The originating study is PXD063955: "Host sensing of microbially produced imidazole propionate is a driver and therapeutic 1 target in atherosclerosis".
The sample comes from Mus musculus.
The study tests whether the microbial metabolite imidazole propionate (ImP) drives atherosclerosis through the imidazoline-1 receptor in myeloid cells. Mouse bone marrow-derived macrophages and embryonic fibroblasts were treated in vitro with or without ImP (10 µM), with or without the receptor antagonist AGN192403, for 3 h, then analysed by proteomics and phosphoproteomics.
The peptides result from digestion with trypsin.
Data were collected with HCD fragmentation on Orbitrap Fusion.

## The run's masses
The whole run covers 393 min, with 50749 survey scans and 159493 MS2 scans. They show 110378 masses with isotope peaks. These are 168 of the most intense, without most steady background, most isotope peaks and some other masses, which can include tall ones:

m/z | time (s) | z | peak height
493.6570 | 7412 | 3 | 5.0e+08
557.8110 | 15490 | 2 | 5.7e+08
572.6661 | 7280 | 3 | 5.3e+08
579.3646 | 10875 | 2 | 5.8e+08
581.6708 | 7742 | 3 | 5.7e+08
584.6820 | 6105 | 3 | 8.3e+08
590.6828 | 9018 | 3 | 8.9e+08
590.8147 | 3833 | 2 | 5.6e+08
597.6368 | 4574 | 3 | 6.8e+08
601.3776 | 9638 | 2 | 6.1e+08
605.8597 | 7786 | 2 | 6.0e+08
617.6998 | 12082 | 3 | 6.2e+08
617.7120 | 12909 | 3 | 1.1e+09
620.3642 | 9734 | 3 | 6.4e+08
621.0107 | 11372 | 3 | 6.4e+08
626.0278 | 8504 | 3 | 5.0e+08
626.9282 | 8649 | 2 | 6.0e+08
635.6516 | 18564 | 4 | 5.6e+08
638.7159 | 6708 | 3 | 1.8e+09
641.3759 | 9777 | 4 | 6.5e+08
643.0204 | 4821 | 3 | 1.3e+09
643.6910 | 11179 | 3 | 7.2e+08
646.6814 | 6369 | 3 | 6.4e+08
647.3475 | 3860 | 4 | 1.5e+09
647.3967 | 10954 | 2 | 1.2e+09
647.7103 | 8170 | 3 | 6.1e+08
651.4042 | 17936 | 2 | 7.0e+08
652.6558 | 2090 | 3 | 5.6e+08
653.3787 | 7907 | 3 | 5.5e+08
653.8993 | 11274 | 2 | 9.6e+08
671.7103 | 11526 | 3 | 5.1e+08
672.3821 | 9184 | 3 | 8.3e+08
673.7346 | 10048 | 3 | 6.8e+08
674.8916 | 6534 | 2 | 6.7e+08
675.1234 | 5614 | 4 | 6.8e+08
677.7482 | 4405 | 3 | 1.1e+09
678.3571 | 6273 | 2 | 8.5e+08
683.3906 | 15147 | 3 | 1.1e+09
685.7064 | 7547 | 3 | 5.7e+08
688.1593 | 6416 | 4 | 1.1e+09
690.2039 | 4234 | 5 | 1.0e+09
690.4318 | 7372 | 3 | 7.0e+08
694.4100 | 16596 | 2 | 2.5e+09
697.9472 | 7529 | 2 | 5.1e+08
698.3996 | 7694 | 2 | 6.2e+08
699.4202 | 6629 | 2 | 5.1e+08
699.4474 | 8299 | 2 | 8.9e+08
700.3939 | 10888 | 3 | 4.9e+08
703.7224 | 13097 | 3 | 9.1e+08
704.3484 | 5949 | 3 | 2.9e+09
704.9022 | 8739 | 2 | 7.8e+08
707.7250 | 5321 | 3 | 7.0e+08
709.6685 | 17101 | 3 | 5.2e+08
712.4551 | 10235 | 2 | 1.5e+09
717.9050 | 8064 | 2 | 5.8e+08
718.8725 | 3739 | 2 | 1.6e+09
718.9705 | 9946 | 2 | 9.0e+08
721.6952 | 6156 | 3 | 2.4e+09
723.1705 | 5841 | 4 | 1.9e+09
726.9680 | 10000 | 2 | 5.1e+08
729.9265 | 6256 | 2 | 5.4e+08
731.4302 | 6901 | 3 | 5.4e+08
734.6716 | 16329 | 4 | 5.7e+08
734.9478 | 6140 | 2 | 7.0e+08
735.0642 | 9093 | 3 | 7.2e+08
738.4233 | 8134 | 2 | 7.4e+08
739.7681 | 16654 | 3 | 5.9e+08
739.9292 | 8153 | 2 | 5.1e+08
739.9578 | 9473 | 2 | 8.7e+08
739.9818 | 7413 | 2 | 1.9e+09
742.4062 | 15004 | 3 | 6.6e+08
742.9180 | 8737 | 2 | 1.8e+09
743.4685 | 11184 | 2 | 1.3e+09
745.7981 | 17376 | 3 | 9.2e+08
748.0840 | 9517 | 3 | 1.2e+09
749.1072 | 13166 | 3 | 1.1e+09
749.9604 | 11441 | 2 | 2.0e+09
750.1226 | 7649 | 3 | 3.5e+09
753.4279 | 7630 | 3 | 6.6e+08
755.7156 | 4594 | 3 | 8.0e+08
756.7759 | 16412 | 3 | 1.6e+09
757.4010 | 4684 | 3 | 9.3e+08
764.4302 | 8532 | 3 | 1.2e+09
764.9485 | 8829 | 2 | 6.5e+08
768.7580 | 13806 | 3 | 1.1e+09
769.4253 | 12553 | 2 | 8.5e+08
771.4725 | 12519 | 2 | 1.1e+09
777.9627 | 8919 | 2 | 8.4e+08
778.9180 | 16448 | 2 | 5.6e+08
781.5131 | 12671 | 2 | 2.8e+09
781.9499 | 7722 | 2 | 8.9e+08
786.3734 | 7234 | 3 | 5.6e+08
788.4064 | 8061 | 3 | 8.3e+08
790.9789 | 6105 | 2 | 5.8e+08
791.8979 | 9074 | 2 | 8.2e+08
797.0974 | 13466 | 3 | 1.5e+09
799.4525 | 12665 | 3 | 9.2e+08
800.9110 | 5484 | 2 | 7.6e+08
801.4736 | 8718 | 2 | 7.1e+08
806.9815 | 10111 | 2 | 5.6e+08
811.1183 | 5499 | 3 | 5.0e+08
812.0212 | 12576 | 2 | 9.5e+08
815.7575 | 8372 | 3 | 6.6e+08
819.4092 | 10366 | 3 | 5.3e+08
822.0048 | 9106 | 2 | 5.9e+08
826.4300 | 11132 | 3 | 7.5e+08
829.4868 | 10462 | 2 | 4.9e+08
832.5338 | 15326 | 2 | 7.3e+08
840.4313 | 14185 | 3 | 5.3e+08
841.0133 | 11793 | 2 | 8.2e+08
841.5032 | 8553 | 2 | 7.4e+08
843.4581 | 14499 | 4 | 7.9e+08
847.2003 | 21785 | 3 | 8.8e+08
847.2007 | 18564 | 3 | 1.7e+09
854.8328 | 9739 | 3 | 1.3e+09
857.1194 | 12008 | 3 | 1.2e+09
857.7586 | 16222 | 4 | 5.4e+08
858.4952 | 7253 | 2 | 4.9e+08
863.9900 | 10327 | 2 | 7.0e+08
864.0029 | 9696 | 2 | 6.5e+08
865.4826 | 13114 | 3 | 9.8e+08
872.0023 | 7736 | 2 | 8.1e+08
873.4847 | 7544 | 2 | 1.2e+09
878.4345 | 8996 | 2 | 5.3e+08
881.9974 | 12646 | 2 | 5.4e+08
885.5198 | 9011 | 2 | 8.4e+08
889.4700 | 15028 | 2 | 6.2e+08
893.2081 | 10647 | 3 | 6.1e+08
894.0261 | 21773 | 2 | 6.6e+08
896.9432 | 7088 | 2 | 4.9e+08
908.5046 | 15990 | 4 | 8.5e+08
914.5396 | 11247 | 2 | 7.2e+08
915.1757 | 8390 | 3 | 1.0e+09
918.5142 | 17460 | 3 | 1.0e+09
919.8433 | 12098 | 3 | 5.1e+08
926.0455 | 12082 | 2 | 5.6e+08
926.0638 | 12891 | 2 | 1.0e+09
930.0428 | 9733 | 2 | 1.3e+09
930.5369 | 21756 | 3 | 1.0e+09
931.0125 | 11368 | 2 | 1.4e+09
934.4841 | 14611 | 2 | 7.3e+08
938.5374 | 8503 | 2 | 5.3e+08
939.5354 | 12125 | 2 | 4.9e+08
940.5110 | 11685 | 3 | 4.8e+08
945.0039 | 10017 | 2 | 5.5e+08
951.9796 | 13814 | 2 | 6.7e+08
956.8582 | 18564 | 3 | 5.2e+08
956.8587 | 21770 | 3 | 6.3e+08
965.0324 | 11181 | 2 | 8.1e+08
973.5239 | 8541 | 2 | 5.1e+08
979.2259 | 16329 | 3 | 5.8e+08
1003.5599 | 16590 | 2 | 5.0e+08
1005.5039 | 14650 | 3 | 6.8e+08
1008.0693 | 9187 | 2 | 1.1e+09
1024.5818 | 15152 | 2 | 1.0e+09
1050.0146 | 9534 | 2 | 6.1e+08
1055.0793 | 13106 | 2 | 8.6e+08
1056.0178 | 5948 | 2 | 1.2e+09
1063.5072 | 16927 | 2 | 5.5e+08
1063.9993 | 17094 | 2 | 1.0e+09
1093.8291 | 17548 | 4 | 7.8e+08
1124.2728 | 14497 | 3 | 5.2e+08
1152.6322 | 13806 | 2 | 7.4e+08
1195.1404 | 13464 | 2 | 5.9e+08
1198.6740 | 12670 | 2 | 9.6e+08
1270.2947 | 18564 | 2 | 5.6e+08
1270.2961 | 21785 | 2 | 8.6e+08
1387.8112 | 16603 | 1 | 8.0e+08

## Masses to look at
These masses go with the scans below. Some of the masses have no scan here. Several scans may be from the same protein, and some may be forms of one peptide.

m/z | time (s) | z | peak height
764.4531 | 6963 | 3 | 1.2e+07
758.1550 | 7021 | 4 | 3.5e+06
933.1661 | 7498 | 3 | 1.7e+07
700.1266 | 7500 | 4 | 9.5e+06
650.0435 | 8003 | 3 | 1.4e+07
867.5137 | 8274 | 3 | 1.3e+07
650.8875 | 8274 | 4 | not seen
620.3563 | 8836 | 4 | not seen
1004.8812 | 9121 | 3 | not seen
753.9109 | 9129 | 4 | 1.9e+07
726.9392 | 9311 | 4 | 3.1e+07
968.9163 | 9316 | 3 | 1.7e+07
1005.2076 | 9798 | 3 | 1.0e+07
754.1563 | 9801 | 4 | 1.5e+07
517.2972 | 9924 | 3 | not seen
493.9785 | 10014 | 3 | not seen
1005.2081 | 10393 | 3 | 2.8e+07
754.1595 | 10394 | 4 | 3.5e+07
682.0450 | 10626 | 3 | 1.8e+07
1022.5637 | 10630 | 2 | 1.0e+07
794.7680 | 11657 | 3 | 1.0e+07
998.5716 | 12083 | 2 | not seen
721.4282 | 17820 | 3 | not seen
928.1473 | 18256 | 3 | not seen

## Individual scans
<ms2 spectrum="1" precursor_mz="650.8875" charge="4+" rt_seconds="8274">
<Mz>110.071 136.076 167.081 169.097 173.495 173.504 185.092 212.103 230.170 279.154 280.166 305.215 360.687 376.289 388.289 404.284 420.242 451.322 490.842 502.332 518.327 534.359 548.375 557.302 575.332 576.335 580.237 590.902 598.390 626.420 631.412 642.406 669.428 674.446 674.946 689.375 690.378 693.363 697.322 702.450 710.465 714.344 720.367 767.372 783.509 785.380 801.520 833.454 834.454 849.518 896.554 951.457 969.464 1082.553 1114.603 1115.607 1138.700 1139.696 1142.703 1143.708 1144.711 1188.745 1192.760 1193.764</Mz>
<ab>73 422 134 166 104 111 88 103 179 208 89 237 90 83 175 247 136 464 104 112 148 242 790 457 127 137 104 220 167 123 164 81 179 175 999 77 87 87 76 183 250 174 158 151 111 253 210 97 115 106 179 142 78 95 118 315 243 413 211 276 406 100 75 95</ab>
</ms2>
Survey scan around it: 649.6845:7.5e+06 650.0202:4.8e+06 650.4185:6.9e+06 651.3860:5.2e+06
Peptide: QGQETAVAPSLVAPALSK[+304.2071]PK[+304.2071]
Confidence: confident, 99%
Peak labels:
- 451.322: y1+
- 548.375: y2+
- 490.842: y3++
- 534.359: y4++
- 590.902: y5++
- 626.420: y6++
- 674.946: y7++
- 710.465: y8++
- 714.344: b7+
- 785.380: b8+
- 969.464: b10+
- 1082.553: b11+
- 697.322: b7-NH3+
- 767.372: b8-H2O+
- 951.457: b10-H2O+
- 801.520: int PALSK[+304.2071]
- 305.215: cleaved tag

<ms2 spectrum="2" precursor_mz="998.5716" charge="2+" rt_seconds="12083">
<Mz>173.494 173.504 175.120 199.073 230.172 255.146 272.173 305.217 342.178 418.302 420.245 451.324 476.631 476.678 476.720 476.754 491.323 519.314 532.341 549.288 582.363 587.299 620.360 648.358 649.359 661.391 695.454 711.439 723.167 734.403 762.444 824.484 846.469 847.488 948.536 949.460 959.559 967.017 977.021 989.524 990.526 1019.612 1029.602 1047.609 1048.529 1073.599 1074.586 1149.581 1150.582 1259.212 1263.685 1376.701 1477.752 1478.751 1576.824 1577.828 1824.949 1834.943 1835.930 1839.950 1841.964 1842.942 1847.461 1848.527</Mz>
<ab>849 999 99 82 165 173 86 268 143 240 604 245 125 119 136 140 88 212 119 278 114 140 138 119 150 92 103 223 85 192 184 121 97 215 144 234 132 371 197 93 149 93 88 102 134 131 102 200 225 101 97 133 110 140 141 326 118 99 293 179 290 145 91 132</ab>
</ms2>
Peptide: [+304.2071]-LNEANLNVELMK[+304.2071]
Confidence: fairly confident, 90%
Peak labels:
- 451.324: y1+
- 582.363: y2+
- 695.454: y3+
- 824.484: y4+
- 519.314: y6++
- 418.302: b1+
- 532.341: b2+
- 661.391: b3+
- 846.469: b5+
- 959.559: b6+
- 1073.599: b7+
- 1019.612: y6-H2O+
- 305.217: cleaved tag
Probable second peptide in the scan: [+304.2071]-DVTNLTVGGFTPMSPR, 2+, precursor 998.52. Ions: y1+ 175.120, y2+ 272.173, y5+ 587.299, b3+ 620.360, b4+ 734.403, b5+ 847.488, b6+ 948.536, y9+ 949.460, b7+ 1047.609, y10+ 1048.529, y11+ 1149.581, y13+ 1376.701, y14+ 1477.752, y15+ 1576.824

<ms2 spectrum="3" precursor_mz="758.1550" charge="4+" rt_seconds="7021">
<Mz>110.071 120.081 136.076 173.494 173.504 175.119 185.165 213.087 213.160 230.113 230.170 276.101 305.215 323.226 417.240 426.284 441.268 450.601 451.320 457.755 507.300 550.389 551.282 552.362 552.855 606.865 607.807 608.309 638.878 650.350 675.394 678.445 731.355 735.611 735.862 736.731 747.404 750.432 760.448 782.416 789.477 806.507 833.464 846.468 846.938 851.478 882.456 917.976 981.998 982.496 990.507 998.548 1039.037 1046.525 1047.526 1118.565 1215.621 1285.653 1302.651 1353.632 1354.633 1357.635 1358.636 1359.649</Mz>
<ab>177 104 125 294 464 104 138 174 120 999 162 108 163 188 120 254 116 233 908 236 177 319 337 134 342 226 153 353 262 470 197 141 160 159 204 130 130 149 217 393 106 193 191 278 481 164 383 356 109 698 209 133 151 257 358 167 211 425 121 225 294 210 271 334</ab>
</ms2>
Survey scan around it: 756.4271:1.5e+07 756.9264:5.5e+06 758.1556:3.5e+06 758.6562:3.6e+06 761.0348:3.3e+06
Peptide: [+304.2071]-K[+304.2071]NPGVGN[+0.9840]GDDEAAELM[+15.9949]QQVK[+304.2071]
Confidence: fairly confident, 95%
Peak labels:
- 451.320: y1+
- 550.389: y2+
- 678.445: y3+
- 806.507: y4+
- 426.284: b2++
- 552.855: b5++
- 638.878: b7++
- 782.416: b10++
- 846.938: b11++
- 882.456: b12++
- 917.976: b13++
- 982.496: b14++
- 1039.037: b15++
- 789.477: y4-NH3+
- 305.215: cleaved tag

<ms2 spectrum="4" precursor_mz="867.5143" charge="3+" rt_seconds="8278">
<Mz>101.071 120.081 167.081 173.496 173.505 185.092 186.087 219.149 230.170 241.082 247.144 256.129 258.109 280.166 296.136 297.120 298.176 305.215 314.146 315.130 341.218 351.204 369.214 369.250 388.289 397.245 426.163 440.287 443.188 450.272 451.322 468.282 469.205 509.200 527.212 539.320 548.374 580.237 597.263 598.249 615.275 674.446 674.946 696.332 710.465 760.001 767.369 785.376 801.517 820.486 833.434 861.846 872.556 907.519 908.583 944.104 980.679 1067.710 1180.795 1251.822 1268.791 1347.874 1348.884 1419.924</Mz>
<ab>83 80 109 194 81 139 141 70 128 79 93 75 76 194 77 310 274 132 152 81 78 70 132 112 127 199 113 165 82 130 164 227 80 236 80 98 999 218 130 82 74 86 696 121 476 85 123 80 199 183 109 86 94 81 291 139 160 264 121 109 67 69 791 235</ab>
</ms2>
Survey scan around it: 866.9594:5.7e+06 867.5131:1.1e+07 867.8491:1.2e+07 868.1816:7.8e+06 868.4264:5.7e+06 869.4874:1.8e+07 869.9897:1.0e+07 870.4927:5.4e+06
The same neutral mass as scan 1, at another charge and at about the same time. Recurring here: scan 1's b8+, y1+, y2+, y7++ and y8++.
Peptide: QGQETAVAPSLVAPALSK[+304.2071]PK[+304.2071]
Confidence: confident, 99%
Peak labels:
- 451.322: y1+
- 548.374: y2+
- 980.679: y3+
- 1067.710: y4+
- 1180.795: y5+
- 1251.822: y6+
- 1348.884: y7+
- 674.946: y7++
- 1419.924: y8+
- 710.465: y8++
- 760.001: y9++
- 908.583: y12++
- 944.104: y13++
- 186.087: b2+
- 314.146: b3+
- 443.188: b4+
- 615.275: b6+
- 785.376: b8+
- 296.136: b3-H2O+
- 297.120: b3-NH3+
- 426.163: b4-NH3+
- 527.212: b5-NH3+
- 597.263: b6-H2O+
- 598.249: b6-NH3+
- 696.332: b7-H2O+
- 767.369: b8-H2O+
- 101.071: a1+
- 861.846: prec-NH3+++
- 167.081: int PS-H2O
- 185.092: int PS
- 256.129: int APS
- 258.109: int QE
- 280.166: int PSL-H2O
- 298.176: int PSL
- 315.130: int GQE
- 369.214: int APSL
- 397.245: int PSLV
- 468.282: int PSLVA
- 801.517: int PALSK[+304.2071]
- 305.215: cleaved tag

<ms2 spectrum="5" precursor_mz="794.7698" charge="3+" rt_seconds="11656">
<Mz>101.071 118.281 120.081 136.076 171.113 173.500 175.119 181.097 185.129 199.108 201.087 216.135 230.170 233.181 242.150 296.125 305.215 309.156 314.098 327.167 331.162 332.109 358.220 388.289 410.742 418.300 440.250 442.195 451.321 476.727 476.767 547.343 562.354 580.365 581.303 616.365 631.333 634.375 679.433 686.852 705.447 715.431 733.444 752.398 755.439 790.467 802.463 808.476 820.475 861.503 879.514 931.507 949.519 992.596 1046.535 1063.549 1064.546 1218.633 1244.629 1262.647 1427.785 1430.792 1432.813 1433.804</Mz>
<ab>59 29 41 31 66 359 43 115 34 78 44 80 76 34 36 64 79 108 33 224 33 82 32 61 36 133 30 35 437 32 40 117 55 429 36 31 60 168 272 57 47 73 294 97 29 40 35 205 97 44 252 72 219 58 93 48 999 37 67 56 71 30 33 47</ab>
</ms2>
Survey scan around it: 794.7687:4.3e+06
Peptide: [+304.2071]-LESVSEDPTQLAEVEK[+304.2071]
Confidence: confident, 99%
Peak labels:
- 451.321: y1+
- 580.365: y2+
- 679.433: y3+
- 808.476: y4+
- 879.514: y5+
- 992.596: y6+
- 418.300: b1+
- 547.343: b2+
- 634.375: b3+
- 733.444: b4+
- 820.475: b5+
- 949.519: b6+
- 1064.546: b7+
- 1262.647: b9+
- 562.354: y2-H2O+
- 790.467: y4-H2O+
- 861.503: y5-H2O+
- 616.365: b3-H2O+
- 715.431: b4-H2O+
- 802.463: b5-H2O+
- 931.507: b6-H2O+
- 1046.535: b7-H2O+
- 1244.629: b9-H2O+
- 705.447: a4+
- 171.113: int PT-CO
- 181.097: int PT-H2O
- 185.129: int LA
- 199.108: int PT
- 201.087: int AE
- 242.150: int QL
- 309.156: int PTQ-H2O
- 314.098: int SED-H2O
- 327.167: int PTQ
- 332.109: int SED
- 440.250: int PTQL
- 442.195: int DPTQ
- 101.071: immonium Q
- 305.215: cleaved tag

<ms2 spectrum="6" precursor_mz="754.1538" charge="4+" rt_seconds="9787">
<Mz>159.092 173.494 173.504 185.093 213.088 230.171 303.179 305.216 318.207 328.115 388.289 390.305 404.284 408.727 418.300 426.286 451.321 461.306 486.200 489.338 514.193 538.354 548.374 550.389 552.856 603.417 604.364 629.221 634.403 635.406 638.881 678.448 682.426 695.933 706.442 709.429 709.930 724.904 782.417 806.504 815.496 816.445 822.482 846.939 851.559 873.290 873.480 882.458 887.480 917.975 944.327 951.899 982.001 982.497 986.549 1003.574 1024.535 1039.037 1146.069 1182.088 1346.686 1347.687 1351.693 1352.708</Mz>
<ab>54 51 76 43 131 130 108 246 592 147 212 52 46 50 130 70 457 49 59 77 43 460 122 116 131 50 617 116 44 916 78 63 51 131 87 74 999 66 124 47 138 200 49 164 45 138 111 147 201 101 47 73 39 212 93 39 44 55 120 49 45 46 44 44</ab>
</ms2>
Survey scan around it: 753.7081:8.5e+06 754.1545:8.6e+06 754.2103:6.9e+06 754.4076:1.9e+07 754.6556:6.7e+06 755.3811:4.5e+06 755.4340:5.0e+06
Against scan 3, the neutral mass is about 16.00 Da lighter. The peaks in common include that scan's b12++, b13++, b14++, b15++, y1+, y2+, y3+ and y4+.
Peptide: [+304.2071]-K[+304.2071]NPGVGN[+0.9840]GDDEAAELMQQVK[+304.2071]
Confidence: fairly confident, 95%
Peak labels:
- 451.321: y1+
- 550.389: y2+
- 678.448: y3+
- 806.504: y4+
- 851.559: b2+
- 426.286: b2++
- 552.856: b5++
- 638.881: b7++
- 724.904: b9++
- 782.417: b10++
- 846.939: b11++
- 882.458: b12++
- 917.975: b13++
- 982.497: b14++
- 1039.037: b15++
- 305.216: cleaved tag

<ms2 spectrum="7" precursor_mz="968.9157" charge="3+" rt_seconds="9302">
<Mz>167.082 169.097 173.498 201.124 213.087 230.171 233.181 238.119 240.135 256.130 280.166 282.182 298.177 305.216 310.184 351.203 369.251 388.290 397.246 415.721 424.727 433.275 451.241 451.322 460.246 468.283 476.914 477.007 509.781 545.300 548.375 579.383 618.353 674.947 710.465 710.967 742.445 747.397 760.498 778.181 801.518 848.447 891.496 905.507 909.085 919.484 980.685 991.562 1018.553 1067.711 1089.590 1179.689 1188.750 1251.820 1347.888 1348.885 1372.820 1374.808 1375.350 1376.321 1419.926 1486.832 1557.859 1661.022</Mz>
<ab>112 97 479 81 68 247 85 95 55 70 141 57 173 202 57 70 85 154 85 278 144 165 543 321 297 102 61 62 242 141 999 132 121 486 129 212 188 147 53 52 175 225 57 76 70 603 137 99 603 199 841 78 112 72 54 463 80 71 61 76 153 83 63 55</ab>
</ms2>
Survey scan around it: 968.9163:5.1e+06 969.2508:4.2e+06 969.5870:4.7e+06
Relative to scan 4, this peptide measures about 304.20 Da heavier. The peaks in common include that scan's y1+, y2+, y3+, y4+, y7+, y7++, y8+ and y8++. Shifted by that mass: scan 4's b3+ to 618.353, b4+ to 747.397, b6+ to 919.484, b8+ to 1089.590.
Peptide: [+304.2071]-QGQETAVAPSLVAPALSK[+304.2071]PK[+304.2071]
Confidence: confident, 99%
Peak labels:
- 451.322: y1+
- 548.375: y2+
- 980.685: y3+
- 1067.711: y4+
- 1348.885: y7+
- 674.947: y7++
- 1419.926: y8+
- 710.465: y8++
- 433.275: b1+
- 618.353: b3+
- 747.397: b4+
- 848.447: b5+
- 919.484: b6+
- 1018.553: b7+
- 1089.590: b8+
- 169.097: int AP
- 201.124: int SL
- 238.119: int APS-H2O
- 240.135: int APA
- 256.130: int APS
- 280.166: int PSL-H2O
- 282.182: int PAL
- 298.177: int PSL
- 397.246: int PSLV
- 468.283: int PSLVA
- 801.518: int PALSK[+304.2071]
- 305.216: cleaved tag
- 710.967: y8++ M+1

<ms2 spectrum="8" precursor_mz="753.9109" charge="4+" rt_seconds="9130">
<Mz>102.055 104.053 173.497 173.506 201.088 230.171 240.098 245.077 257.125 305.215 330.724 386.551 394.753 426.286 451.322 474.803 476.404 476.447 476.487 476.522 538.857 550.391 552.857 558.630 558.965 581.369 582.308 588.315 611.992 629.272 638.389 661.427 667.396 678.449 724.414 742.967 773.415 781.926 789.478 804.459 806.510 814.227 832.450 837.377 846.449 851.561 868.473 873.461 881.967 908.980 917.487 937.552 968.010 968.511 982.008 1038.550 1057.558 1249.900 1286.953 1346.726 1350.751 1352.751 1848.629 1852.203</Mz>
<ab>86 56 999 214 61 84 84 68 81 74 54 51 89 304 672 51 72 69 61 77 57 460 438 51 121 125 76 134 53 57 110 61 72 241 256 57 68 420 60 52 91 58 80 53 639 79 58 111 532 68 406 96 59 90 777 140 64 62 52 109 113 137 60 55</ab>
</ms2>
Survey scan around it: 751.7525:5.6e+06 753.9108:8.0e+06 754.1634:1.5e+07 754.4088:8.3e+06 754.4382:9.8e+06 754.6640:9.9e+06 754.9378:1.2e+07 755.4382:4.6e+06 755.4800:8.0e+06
Against scan 6, this peptide measures about 0.97 Da lighter. The peaks in common include scan 6's b2+, b2++, b5++, y1+, y2+, y3+ and y4+. Shifted by that mass, divided by the ion's charge: that scan's b7++ to 638.389, b9++ to 724.414, b10++ to 781.926, b11++ to 846.449, b12++ to 881.967.
Peptide: [+304.2071]-K[+304.2071]NPGVGNGDDEAAELMQQVK[+304.2071]
Confidence: confident, 99%
Peak labels:
- 451.322: y1+
- 550.391: y2+
- 678.449: y3+
- 806.510: y4+
- 937.552: y5+
- 851.561: b2+
- 426.286: b2++
- 552.857: b5++
- 581.369: b6++
- 638.389: b7++
- 724.414: b9++
- 781.926: b10++
- 846.449: b11++
- 881.967: b12++
- 917.487: b13++
- 982.008: b14++
- 1038.550: b15++
- 661.427: y3-NH3+
- 789.478: y4-NH3+
- 773.415: b10-NH3++
- 873.461: b12-NH3++
- 908.980: b13-NH3++
- 201.088: int EA
- 245.077: int DE
- 257.125: int QQ
- 102.055: immonium E
- 104.053: immonium M
- 305.215: cleaved tag

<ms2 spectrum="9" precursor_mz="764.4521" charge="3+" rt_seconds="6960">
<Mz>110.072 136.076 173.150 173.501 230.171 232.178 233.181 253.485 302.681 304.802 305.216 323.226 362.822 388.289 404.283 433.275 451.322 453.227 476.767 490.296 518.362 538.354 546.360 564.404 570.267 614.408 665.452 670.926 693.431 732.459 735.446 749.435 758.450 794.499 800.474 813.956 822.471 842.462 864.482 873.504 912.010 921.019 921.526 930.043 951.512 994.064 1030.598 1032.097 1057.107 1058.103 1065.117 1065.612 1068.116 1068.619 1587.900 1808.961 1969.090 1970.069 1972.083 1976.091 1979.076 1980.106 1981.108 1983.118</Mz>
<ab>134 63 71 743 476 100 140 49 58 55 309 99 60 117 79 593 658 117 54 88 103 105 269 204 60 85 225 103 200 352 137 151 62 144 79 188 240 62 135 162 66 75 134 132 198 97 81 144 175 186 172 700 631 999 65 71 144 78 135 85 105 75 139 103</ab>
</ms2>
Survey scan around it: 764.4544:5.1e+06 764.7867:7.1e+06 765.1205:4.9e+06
Peptide: [+304.2071]-QIFEENK[+304.2071]ETLK[+304.2071]
Confidence: confident, 99%
Peak labels:
- 451.322: y1+
- 564.404: y2+
- 665.452: y3+
- 794.499: y4+
- 670.926: y6++
- 735.446: y7++
- 873.504: y9++
- 930.043: y10++
- 433.275: b1+
- 546.360: b2+
- 693.431: b3+
- 822.471: b4+
- 951.512: b5+
- 749.435: b7++
- 813.956: b8++
- 864.482: b9++
- 921.019: b10++
- 921.526: y10-NH3++
- 912.010: b10-H2O++
- 518.362: a2+
- 758.450: prec-H2O+++
- 305.216: cleaved tag

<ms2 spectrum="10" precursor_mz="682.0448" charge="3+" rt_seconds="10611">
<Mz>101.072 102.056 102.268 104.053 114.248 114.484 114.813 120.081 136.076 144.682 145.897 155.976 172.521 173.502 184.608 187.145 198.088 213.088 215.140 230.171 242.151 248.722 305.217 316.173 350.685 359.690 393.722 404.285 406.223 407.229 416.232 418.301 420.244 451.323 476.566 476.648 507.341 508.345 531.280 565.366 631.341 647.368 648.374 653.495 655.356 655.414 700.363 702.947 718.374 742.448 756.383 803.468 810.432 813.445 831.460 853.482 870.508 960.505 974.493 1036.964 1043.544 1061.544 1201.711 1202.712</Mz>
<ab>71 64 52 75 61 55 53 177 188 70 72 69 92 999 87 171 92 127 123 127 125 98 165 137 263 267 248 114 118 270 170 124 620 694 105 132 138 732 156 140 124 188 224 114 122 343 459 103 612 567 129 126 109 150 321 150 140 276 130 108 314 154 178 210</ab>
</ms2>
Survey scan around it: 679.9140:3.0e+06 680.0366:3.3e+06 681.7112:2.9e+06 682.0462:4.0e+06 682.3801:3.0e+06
Peptide: [+304.2071]-DPNSIETLQSFGK[+304.2071]
Confidence: confident, 99%
Peak labels:
- 451.323: y1+
- 508.345: y2+
- 655.414: y3+
- 742.448: y4+
- 870.508: y5+
- 420.244: b1+
- 631.341: b3+
- 718.374: b4+
- 831.460: b5+
- 960.505: b6+
- 1061.544: b7+
- 853.482: y5-NH3+
- 700.363: b4-H2O+
- 813.445: b5-H2O+
- 1043.544: b7-H2O+
- 803.468: a5+
- 187.145: int TL-CO
- 215.140: int TL
- 242.151: int LQ
- 101.072: immonium Q
- 102.056: immonium E
- 120.081: immonium F
- 305.217: cleaved tag

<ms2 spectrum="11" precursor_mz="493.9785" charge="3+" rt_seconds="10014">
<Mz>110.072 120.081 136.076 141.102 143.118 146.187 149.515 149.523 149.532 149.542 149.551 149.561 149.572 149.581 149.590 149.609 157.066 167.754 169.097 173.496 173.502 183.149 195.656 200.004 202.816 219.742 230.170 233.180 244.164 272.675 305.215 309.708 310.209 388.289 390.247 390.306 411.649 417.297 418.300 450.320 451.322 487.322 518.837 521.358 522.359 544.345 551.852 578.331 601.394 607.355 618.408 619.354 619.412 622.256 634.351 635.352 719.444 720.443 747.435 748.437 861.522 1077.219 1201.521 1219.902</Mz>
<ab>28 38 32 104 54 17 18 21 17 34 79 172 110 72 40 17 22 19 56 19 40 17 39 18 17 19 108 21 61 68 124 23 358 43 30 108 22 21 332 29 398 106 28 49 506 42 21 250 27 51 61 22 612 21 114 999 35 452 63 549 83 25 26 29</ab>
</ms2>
Peptide: [+304.2071]-LC[+57.0215]GILPAK[+304.2071]
Confidence: confident, 99%
Peak labels:
- 451.322: y1+
- 522.359: y2+
- 619.412: y3+
- 310.209: y3++
- 418.300: b1+
- 578.331: b2+
- 635.352: b3+
- 748.437: b4+
- 861.522: b5+
- 390.306: a1+
- 607.355: a3+
- 720.443: a4+
- 141.102: int PA-CO
- 169.097: int PA
- 305.215: cleaved tag

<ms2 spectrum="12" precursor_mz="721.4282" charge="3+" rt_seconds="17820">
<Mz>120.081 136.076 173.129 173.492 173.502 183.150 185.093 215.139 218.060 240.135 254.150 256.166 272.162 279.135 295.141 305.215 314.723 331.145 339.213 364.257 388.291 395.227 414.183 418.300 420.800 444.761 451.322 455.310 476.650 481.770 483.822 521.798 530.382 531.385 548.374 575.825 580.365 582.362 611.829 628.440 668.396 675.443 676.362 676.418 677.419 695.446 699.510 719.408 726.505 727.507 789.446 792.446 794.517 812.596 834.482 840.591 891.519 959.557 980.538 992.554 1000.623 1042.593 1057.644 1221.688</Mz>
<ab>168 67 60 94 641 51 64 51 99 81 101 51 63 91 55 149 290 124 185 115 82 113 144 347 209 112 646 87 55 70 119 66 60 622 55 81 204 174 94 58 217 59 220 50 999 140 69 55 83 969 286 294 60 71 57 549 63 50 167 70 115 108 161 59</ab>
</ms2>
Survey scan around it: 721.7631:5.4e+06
Peptide: [+304.2071]-ILPVLC[+57.0215]GLTVDPEK[+304.2071]
Confidence: confident, 99%
Peak labels:
- 451.322: y1+
- 580.365: y2+
- 677.419: y3+
- 339.213: y3++
- 792.446: y4+
- 891.519: y5+
- 992.554: y6+
- 418.300: b1+
- 531.385: b2+
- 628.440: b3+
- 727.507: b4+
- 840.591: b5+
- 1000.623: b6+
- 1057.644: b7+
- 699.510: a4+
- 812.596: a5+
- 215.139: int LT
- 218.060: int C[+57.0215]G
- 254.150: int GLT-H2O
- 272.162: int GLT
- 331.145: int LC[+57.0215]G
- 305.215: cleaved tag

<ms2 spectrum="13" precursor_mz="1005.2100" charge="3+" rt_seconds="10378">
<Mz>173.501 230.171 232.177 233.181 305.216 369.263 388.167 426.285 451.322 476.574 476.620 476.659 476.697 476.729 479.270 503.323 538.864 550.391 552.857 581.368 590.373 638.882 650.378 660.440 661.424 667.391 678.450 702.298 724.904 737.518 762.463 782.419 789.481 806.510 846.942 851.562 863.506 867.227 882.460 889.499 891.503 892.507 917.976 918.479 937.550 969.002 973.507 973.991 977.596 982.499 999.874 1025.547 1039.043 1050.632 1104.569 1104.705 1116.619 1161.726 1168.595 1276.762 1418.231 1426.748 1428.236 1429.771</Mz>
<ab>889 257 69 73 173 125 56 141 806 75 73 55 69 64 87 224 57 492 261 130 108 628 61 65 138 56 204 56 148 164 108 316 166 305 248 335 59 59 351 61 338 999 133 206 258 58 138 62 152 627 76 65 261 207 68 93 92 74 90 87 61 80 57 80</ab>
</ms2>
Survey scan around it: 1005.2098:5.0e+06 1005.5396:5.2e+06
The same neutral mass as scan 6, in a different charge state, but 10 min later. Shared peaks include that scan's b12++, b13++, b14++, b15++, y1+, y2+, y3+ and y4+.
Peptide: [+304.2071]-K[+304.2071]NPGVGN[+0.9840]GDDEAAELMQQVK[+304.2071]
Confidence: confident, 99%
Peak labels:
- 451.322: y1+
- 550.391: y2+
- 678.450: y3+
- 806.510: y4+
- 937.550: y5+
- 1050.632: y6+
- 737.518: b1+
- 369.263: b1++
- 851.562: b2+
- 426.285: b2++
- 503.323: b4++
- 1104.705: b5+
- 552.857: b5++
- 1161.726: b6+
- 581.368: b6++
- 1276.762: b7+
- 638.882: b7++
- 667.391: b8++
- 724.904: b9++
- 782.419: b10++
- 846.942: b11++
- 882.460: b12++
- 917.976: b13++
- 982.499: b14++
- 1039.043: b15++
- 1104.569: b16++
- 1168.595: b17++
- 660.440: y3-H2O+
- 661.424: y3-NH3+
- 789.481: y4-NH3+
- 973.991: b14-NH3++
- 388.167: int MQQ
- 305.216: cleaved tag
- 918.479: b13++ M+1

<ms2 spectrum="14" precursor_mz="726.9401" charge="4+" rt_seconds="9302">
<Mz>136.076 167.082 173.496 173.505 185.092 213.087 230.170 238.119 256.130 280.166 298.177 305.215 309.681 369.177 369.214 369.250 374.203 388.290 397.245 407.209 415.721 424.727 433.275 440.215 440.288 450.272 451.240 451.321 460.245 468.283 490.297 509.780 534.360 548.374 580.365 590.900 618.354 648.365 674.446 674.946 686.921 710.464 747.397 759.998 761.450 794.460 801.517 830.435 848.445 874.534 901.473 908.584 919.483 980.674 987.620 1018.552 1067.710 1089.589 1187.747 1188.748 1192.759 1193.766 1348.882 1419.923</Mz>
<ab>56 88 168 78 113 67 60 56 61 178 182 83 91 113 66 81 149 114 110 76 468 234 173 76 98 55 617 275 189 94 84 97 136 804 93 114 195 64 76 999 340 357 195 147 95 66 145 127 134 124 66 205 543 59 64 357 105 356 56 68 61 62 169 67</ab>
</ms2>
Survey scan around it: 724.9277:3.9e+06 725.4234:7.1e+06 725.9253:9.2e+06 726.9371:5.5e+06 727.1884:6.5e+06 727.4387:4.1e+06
The same neutral mass as scan 7, at another charge and at about the same time. The peaks in common include scan 7's y1+, y2+, y3+, y4+, y7+, y7++, y8+ and y8++.
Peptide: [+304.2071]-QGQETAVAPSLVAPALSK[+304.2071]PK[+304.2071]
Confidence: confident, 99%
Peak labels:
- 451.321: y1+
- 548.374: y2+
- 980.674: y3+
- 1067.710: y4+
- 534.360: y4++
- 590.900: y5++
- 1348.882: y7+
- 674.946: y7++
- 1419.923: y8+
- 710.464: y8++
- 759.998: y9++
- 908.584: y12++
- 433.275: b1+
- 490.297: b2+
- 618.354: b3+
- 747.397: b4+
- 848.445: b5+
- 919.483: b6+
- 1018.552: b7+
- 1089.589: b8+
- 830.435: b5-H2O+
- 901.473: b6-H2O+
- 167.082: int PS-H2O
- 185.092: int PS
- 238.119: int APS-H2O
- 256.130: int APS
- 280.166: int PSL-H2O
- 298.177: int PSL
- 369.214: int APSL
- 397.245: int PSLV
- 468.283: int PSLVA
- 801.517: int PALSK[+304.2071]
- 305.215: cleaved tag

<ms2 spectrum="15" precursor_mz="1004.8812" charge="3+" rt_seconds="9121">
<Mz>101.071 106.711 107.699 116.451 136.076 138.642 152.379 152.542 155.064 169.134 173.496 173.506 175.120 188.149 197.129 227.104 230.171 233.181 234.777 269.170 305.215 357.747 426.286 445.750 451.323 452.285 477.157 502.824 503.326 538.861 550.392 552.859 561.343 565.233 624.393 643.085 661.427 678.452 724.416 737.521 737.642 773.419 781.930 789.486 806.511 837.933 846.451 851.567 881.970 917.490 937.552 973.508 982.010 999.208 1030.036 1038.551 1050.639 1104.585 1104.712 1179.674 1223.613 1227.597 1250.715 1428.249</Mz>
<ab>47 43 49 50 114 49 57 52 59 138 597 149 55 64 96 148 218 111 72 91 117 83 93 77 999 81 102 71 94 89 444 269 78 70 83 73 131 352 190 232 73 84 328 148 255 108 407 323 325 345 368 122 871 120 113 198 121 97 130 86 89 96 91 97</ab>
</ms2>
The same neutral mass as scan 8, at another charge and at about the same time. Shared peaks include that scan's b13++, b14++, b15++, y1+, y2+, y3+, y4+ and y5+.
Peptide: [+304.2071]-K[+304.2071]NPGVGNGDDEAAELMQQVK[+304.2071]
Confidence: confident, 99%
Peak labels:
- 451.323: y1+
- 550.392: y2+
- 678.452: y3+
- 806.511: y4+
- 937.552: y5+
- 1050.639: y6+
- 1179.674: y7+
- 1250.715: y8+
- 737.521: b1+
- 851.567: b2+
- 426.286: b2++
- 503.326: b4++
- 1104.712: b5+
- 552.859: b5++
- 724.416: b9++
- 781.930: b10++
- 846.451: b11++
- 881.970: b12++
- 917.490: b13++
- 982.010: b14++
- 1038.551: b15++
- 661.427: y3-NH3+
- 789.486: y4-NH3+
- 773.419: b10-NH3++
- 837.933: b11-NH3++
- 1030.036: b15-NH3++
- 1223.613: b18-NH3++
- 999.208: prec-NH3+++
- 101.071: immonium Q
- 305.215: cleaved tag

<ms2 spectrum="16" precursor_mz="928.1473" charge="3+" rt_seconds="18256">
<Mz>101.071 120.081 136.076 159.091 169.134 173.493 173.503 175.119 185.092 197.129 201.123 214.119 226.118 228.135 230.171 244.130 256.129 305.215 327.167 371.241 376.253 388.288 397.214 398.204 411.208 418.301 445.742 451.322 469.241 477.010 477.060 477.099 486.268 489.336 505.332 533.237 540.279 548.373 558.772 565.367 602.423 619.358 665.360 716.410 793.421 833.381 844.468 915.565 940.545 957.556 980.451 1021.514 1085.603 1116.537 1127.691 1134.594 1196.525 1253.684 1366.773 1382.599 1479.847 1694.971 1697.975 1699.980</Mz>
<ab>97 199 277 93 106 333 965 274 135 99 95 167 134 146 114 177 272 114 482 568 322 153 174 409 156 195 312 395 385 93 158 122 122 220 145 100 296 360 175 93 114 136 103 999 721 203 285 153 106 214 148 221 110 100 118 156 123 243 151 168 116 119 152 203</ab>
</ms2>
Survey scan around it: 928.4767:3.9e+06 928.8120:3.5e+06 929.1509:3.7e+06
Peptide: [+304.2071]-LSC[+57.0215]QPMLSVDDFQLQPPVTFR
Confidence: confident, 99%
Peak labels:
- 175.119: y1+
- 619.358: y5+
- 716.410: y6+
- 844.468: y7+
- 957.556: y8+
- 1085.603: y9+
- 418.301: b1+
- 505.332: b2+
- 665.360: b3+
- 793.421: b4+
- 1021.514: b6+
- 1134.594: b7+
- 101.071: immonium Q
- 120.081: immonium F
- 305.215: cleaved tag

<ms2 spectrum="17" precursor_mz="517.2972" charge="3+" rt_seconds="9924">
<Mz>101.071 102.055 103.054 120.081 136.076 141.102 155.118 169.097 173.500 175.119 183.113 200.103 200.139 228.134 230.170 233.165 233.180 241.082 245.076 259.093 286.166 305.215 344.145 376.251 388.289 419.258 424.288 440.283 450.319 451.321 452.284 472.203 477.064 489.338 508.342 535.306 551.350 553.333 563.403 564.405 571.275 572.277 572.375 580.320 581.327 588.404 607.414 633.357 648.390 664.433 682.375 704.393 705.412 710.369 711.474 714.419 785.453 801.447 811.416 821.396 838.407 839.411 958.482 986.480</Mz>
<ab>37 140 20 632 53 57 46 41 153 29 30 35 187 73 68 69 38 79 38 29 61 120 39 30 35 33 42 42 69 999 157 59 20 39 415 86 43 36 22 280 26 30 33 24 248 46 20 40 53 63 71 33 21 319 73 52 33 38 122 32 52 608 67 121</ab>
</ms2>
Peptide: [+304.2071]-FEEEFIK[+304.2071]
Confidence: confident, 98%
Peak labels:
- 451.321: y1+
- 564.405: y2+
- 711.474: y3+
- 452.284: b1+
- 581.327: b2+
- 710.369: b3+
- 839.411: b4+
- 986.480: b5+
- 821.396: b4-H2O+
- 424.288: a1+
- 553.333: a2+
- 682.375: a3+
- 811.416: a4+
- 958.482: a5+
- 241.082: int EE-H2O
- 259.093: int EE
- 102.055: immonium E
- 120.081: immonium F
- 305.215: cleaved tag

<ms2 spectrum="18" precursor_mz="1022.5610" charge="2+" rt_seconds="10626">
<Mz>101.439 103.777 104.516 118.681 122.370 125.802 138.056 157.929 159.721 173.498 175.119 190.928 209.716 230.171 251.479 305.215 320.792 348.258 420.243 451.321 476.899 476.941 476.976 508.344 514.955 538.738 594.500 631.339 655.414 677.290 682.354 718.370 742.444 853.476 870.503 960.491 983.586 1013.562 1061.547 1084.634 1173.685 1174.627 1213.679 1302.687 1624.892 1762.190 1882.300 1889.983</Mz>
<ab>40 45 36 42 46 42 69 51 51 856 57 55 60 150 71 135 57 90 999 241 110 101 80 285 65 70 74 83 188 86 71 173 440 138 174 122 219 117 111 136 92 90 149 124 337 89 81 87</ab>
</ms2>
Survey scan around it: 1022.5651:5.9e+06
Same neutral mass as scan 10, in a different charge state and at about the same time. The peaks in common include scan 10's b4+, b6+, b7+, y1+, y2+, y3+, y4+ and y5+.
Peptide: [+304.2071]-DPNSIETLQSFGK[+304.2071]
Confidence: confident, 99%
Peak labels:
- 451.321: y1+
- 508.344: y2+
- 655.414: y3+
- 742.444: y4+
- 870.503: y5+
- 983.586: y6+
- 1084.634: y7+
- 1213.679: y8+
- 1624.892: y12+
- 420.243: b1+
- 631.339: b3+
- 718.370: b4+
- 960.491: b6+
- 1061.547: b7+
- 1174.627: b8+
- 1302.687: b9+
- 853.476: y5-NH3+
- 1013.562: prec-H2O++
- 305.215: cleaved tag

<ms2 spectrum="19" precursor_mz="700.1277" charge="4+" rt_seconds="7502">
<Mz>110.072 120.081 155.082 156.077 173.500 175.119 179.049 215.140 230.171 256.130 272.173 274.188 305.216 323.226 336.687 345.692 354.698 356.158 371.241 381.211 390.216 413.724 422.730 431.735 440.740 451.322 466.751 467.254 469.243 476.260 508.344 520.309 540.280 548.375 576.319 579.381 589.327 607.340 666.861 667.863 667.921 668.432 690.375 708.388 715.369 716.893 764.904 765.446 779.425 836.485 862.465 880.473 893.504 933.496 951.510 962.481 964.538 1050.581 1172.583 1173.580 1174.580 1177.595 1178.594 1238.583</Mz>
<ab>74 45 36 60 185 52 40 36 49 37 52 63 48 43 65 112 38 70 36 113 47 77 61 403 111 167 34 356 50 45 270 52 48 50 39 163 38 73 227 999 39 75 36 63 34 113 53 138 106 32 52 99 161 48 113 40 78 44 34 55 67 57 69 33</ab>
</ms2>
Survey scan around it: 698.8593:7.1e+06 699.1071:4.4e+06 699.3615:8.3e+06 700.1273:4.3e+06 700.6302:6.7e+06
Peptide: [+304.2071]-SGASTATAVTDVPSGNLAGAGEAGK[+304.2071]
Confidence: confident, 99%
Peak labels:
- 451.322: y1+
- 508.344: y2+
- 579.381: y3+
- 765.446: y5+
- 836.485: y6+
- 893.504: y7+
- 964.538: y8+
- 716.893: y13++
- 520.309: b3+
- 607.340: b4+
- 708.388: b5+
- 779.425: b6+
- 880.473: b7+
- 951.510: b8+
- 1050.581: b9+
- 589.327: b4-H2O+
- 690.375: b5-H2O+
- 862.465: b7-H2O+
- 933.496: b8-H2O+
- 356.158: int PSGN
- 469.243: int PSGNL
- 540.280: int PSGNLA
- 305.216: cleaved tag

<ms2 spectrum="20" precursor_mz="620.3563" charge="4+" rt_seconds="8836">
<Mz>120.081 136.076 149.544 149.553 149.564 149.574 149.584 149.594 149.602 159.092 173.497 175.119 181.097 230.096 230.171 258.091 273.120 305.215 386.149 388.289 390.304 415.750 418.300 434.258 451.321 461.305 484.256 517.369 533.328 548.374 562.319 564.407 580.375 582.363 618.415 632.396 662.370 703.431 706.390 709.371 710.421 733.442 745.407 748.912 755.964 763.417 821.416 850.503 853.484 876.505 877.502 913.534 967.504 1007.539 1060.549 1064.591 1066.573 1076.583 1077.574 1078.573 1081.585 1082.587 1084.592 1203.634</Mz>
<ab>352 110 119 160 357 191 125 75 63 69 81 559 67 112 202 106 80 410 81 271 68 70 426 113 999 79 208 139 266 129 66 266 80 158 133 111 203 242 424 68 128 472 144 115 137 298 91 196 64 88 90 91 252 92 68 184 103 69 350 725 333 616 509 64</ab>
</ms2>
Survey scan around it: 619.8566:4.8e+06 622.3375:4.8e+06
Peptide: [+304.2071]-LVTDPTFK[+304.2071]PC[+57.0215]QMK[+304.2071] isolated at M+1
Confidence: confident, 99%
Peak labels:
- 451.321: y1+
- 582.363: y2+
- 710.421: y3+
- 967.504: y5+
- 484.256: y5++
- 418.300: b1+
- 517.369: b2+
- 618.415: b3+
- 733.442: b4+
- 755.964: b8++
- 913.534: b6-H2O+
- 390.304: a1+
- 386.149: int PC[+57.0215]Q
- 120.081: immonium F
- 305.215: cleaved tag

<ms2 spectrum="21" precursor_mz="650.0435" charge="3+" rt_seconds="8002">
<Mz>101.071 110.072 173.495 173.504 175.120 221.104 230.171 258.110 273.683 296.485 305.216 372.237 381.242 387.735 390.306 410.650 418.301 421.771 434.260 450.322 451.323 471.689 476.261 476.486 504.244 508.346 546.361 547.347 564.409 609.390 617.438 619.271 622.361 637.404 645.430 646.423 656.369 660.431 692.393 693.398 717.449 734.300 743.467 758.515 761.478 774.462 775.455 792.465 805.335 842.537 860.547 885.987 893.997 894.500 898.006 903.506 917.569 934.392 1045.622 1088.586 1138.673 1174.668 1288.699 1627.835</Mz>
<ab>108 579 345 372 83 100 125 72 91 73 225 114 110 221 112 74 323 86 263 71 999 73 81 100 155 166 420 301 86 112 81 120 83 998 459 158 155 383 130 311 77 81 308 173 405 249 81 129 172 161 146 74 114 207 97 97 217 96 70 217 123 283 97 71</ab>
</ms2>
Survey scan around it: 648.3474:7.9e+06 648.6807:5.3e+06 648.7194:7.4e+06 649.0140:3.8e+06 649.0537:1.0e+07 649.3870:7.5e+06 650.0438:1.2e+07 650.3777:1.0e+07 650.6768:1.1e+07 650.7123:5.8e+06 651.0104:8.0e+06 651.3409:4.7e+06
Peptide: [+304.2071]-ELLTVGQEHWK[+304.2071]
Confidence: confident, 99%
Peak labels:
- 451.323: y1+
- 637.404: y2+
- 774.462: y3+
- 387.735: y3++
- 903.506: y4+
- 1088.586: y6+
- 1288.699: y8+
- 434.260: b1+
- 547.347: b2+
- 660.431: b3+
- 761.478: b4+
- 860.547: b5+
- 917.569: b6+
- 1045.622: b7+
- 1174.668: b8+
- 656.369: b9++
- 692.393: y9-H2O++
- 743.467: b4-H2O+
- 842.537: b5-H2O+
- 258.110: int QE
- 101.071: immonium Q
- 110.072: immonium H
- 305.216: cleaved tag
Probable second peptide in the scan: [+304.2071]-SMVAVMDSDTTGK[+304.2071], 3+, precursor 650.68. Ions: y2+ 508.346, y3+ 609.390, b3+ 622.361, b4+ 693.398, b5+ 792.465

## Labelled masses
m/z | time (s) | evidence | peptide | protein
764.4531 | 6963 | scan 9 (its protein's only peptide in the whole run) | [+304.2071]-QIFEENK[+304.2071]ETLK[+304.2071] | Tmem208 (rests on one peptide)
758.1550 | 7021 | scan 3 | [+304.2071]-K[+304.2071]NPGVGN[+0.9840]GDDEAAELM[+15.9949]QQVK[+304.2071] | Mapre1
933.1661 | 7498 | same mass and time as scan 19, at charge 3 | [+304.2071]-SGASTATAVTDVPSGNLAGAGEAGK[+304.2071] | Coro1b
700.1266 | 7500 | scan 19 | [+304.2071]-SGASTATAVTDVPSGNLAGAGEAGK[+304.2071] | Coro1b
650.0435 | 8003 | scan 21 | [+304.2071]-ELLTVGQEHWK[+304.2071] | Snx9
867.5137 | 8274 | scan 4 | QGQETAVAPSLVAPALSK[+304.2071]PK[+304.2071] | Mapre1
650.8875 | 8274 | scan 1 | QGQETAVAPSLVAPALSK[+304.2071]PK[+304.2071] | Mapre1
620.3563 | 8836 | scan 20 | [+304.2071]-LVTDPTFK[+304.2071]PC[+57.0215]QMK[+304.2071] isolated at M+1 | Pitrm1
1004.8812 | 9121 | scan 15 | [+304.2071]-K[+304.2071]NPGVGNGDDEAAELMQQVK[+304.2071] | Mapre1
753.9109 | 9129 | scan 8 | [+304.2071]-K[+304.2071]NPGVGNGDDEAAELMQQVK[+304.2071] | Mapre1
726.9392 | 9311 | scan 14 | [+304.2071]-QGQETAVAPSLVAPALSK[+304.2071]PK[+304.2071] | Mapre1
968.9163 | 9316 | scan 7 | [+304.2071]-QGQETAVAPSLVAPALSK[+304.2071]PK[+304.2071] | Mapre1
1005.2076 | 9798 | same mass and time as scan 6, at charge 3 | [+304.2071]-K[+304.2071]NPGVGN[+0.9840]GDDEAAELMQQVK[+304.2071] | Mapre1
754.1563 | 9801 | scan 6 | [+304.2071]-K[+304.2071]NPGVGN[+0.9840]GDDEAAELMQQVK[+304.2071] | Mapre1
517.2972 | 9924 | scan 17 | [+304.2071]-FEEEFIK[+304.2071] | Snx9
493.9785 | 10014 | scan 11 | [+304.2071]-LC[+57.0215]GILPAK[+304.2071] | Npm3
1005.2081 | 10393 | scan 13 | [+304.2071]-K[+304.2071]NPGVGN[+0.9840]GDDEAAELMQQVK[+304.2071] | Mapre1
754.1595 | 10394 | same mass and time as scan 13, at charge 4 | [+304.2071]-K[+304.2071]NPGVGN[+0.9840]GDDEAAELMQQVK[+304.2071] | Mapre1
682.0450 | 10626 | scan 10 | [+304.2071]-DPNSIETLQSFGK[+304.2071] | Pitrm1
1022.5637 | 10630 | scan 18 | [+304.2071]-DPNSIETLQSFGK[+304.2071] | Pitrm1
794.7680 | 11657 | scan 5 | [+304.2071]-LESVSEDPTQLAEVEK[+304.2071] | Scyl1
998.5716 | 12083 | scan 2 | [+304.2071]-LNEANLNVELMK[+304.2071] | Scyl1
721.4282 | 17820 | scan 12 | [+304.2071]-ILPVLC[+57.0215]GLTVDPEK[+304.2071] | Scyl1
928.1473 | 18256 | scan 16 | [+304.2071]-LSC[+57.0215]QPMLSVDDFQLQPPVTFR | Npm3

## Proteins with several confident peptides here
- Scans 1, 3, 4, 6, 7, 8, 13, 14 and 15: 2 peptides of Microtubule-associated protein RP/EB family member 1 (Mapre1, Q61166). These scans cover residues 131-150 and 182-201 of its 268 residues.
- Scans 2, 5 and 12: 3 peptides of N-terminal kinase-like protein (Scyl1, Q9EQC5). These scans cover residues 419-430, 507-520 and 537-552 of its 806 residues.
- Scans 10, 18 and 20: 2 peptides of Presequence protease, mitochondrial (Pitrm1, Q8K411). These scans cover residues 841-853 and 924-936 of its 1036 residues.
- Scans 11 and 16: 2 peptides of Nucleoplasmin-3 (Npm3, Q9CPP0). These scans cover residues 103-123 and 162-169 of its 175 residues.
- Scans 17 and 21: 2 peptides of Sorting nexin-9 (Snx9, Q91VH2). These scans cover residues 319-325 and 415-425 of its 595 residues.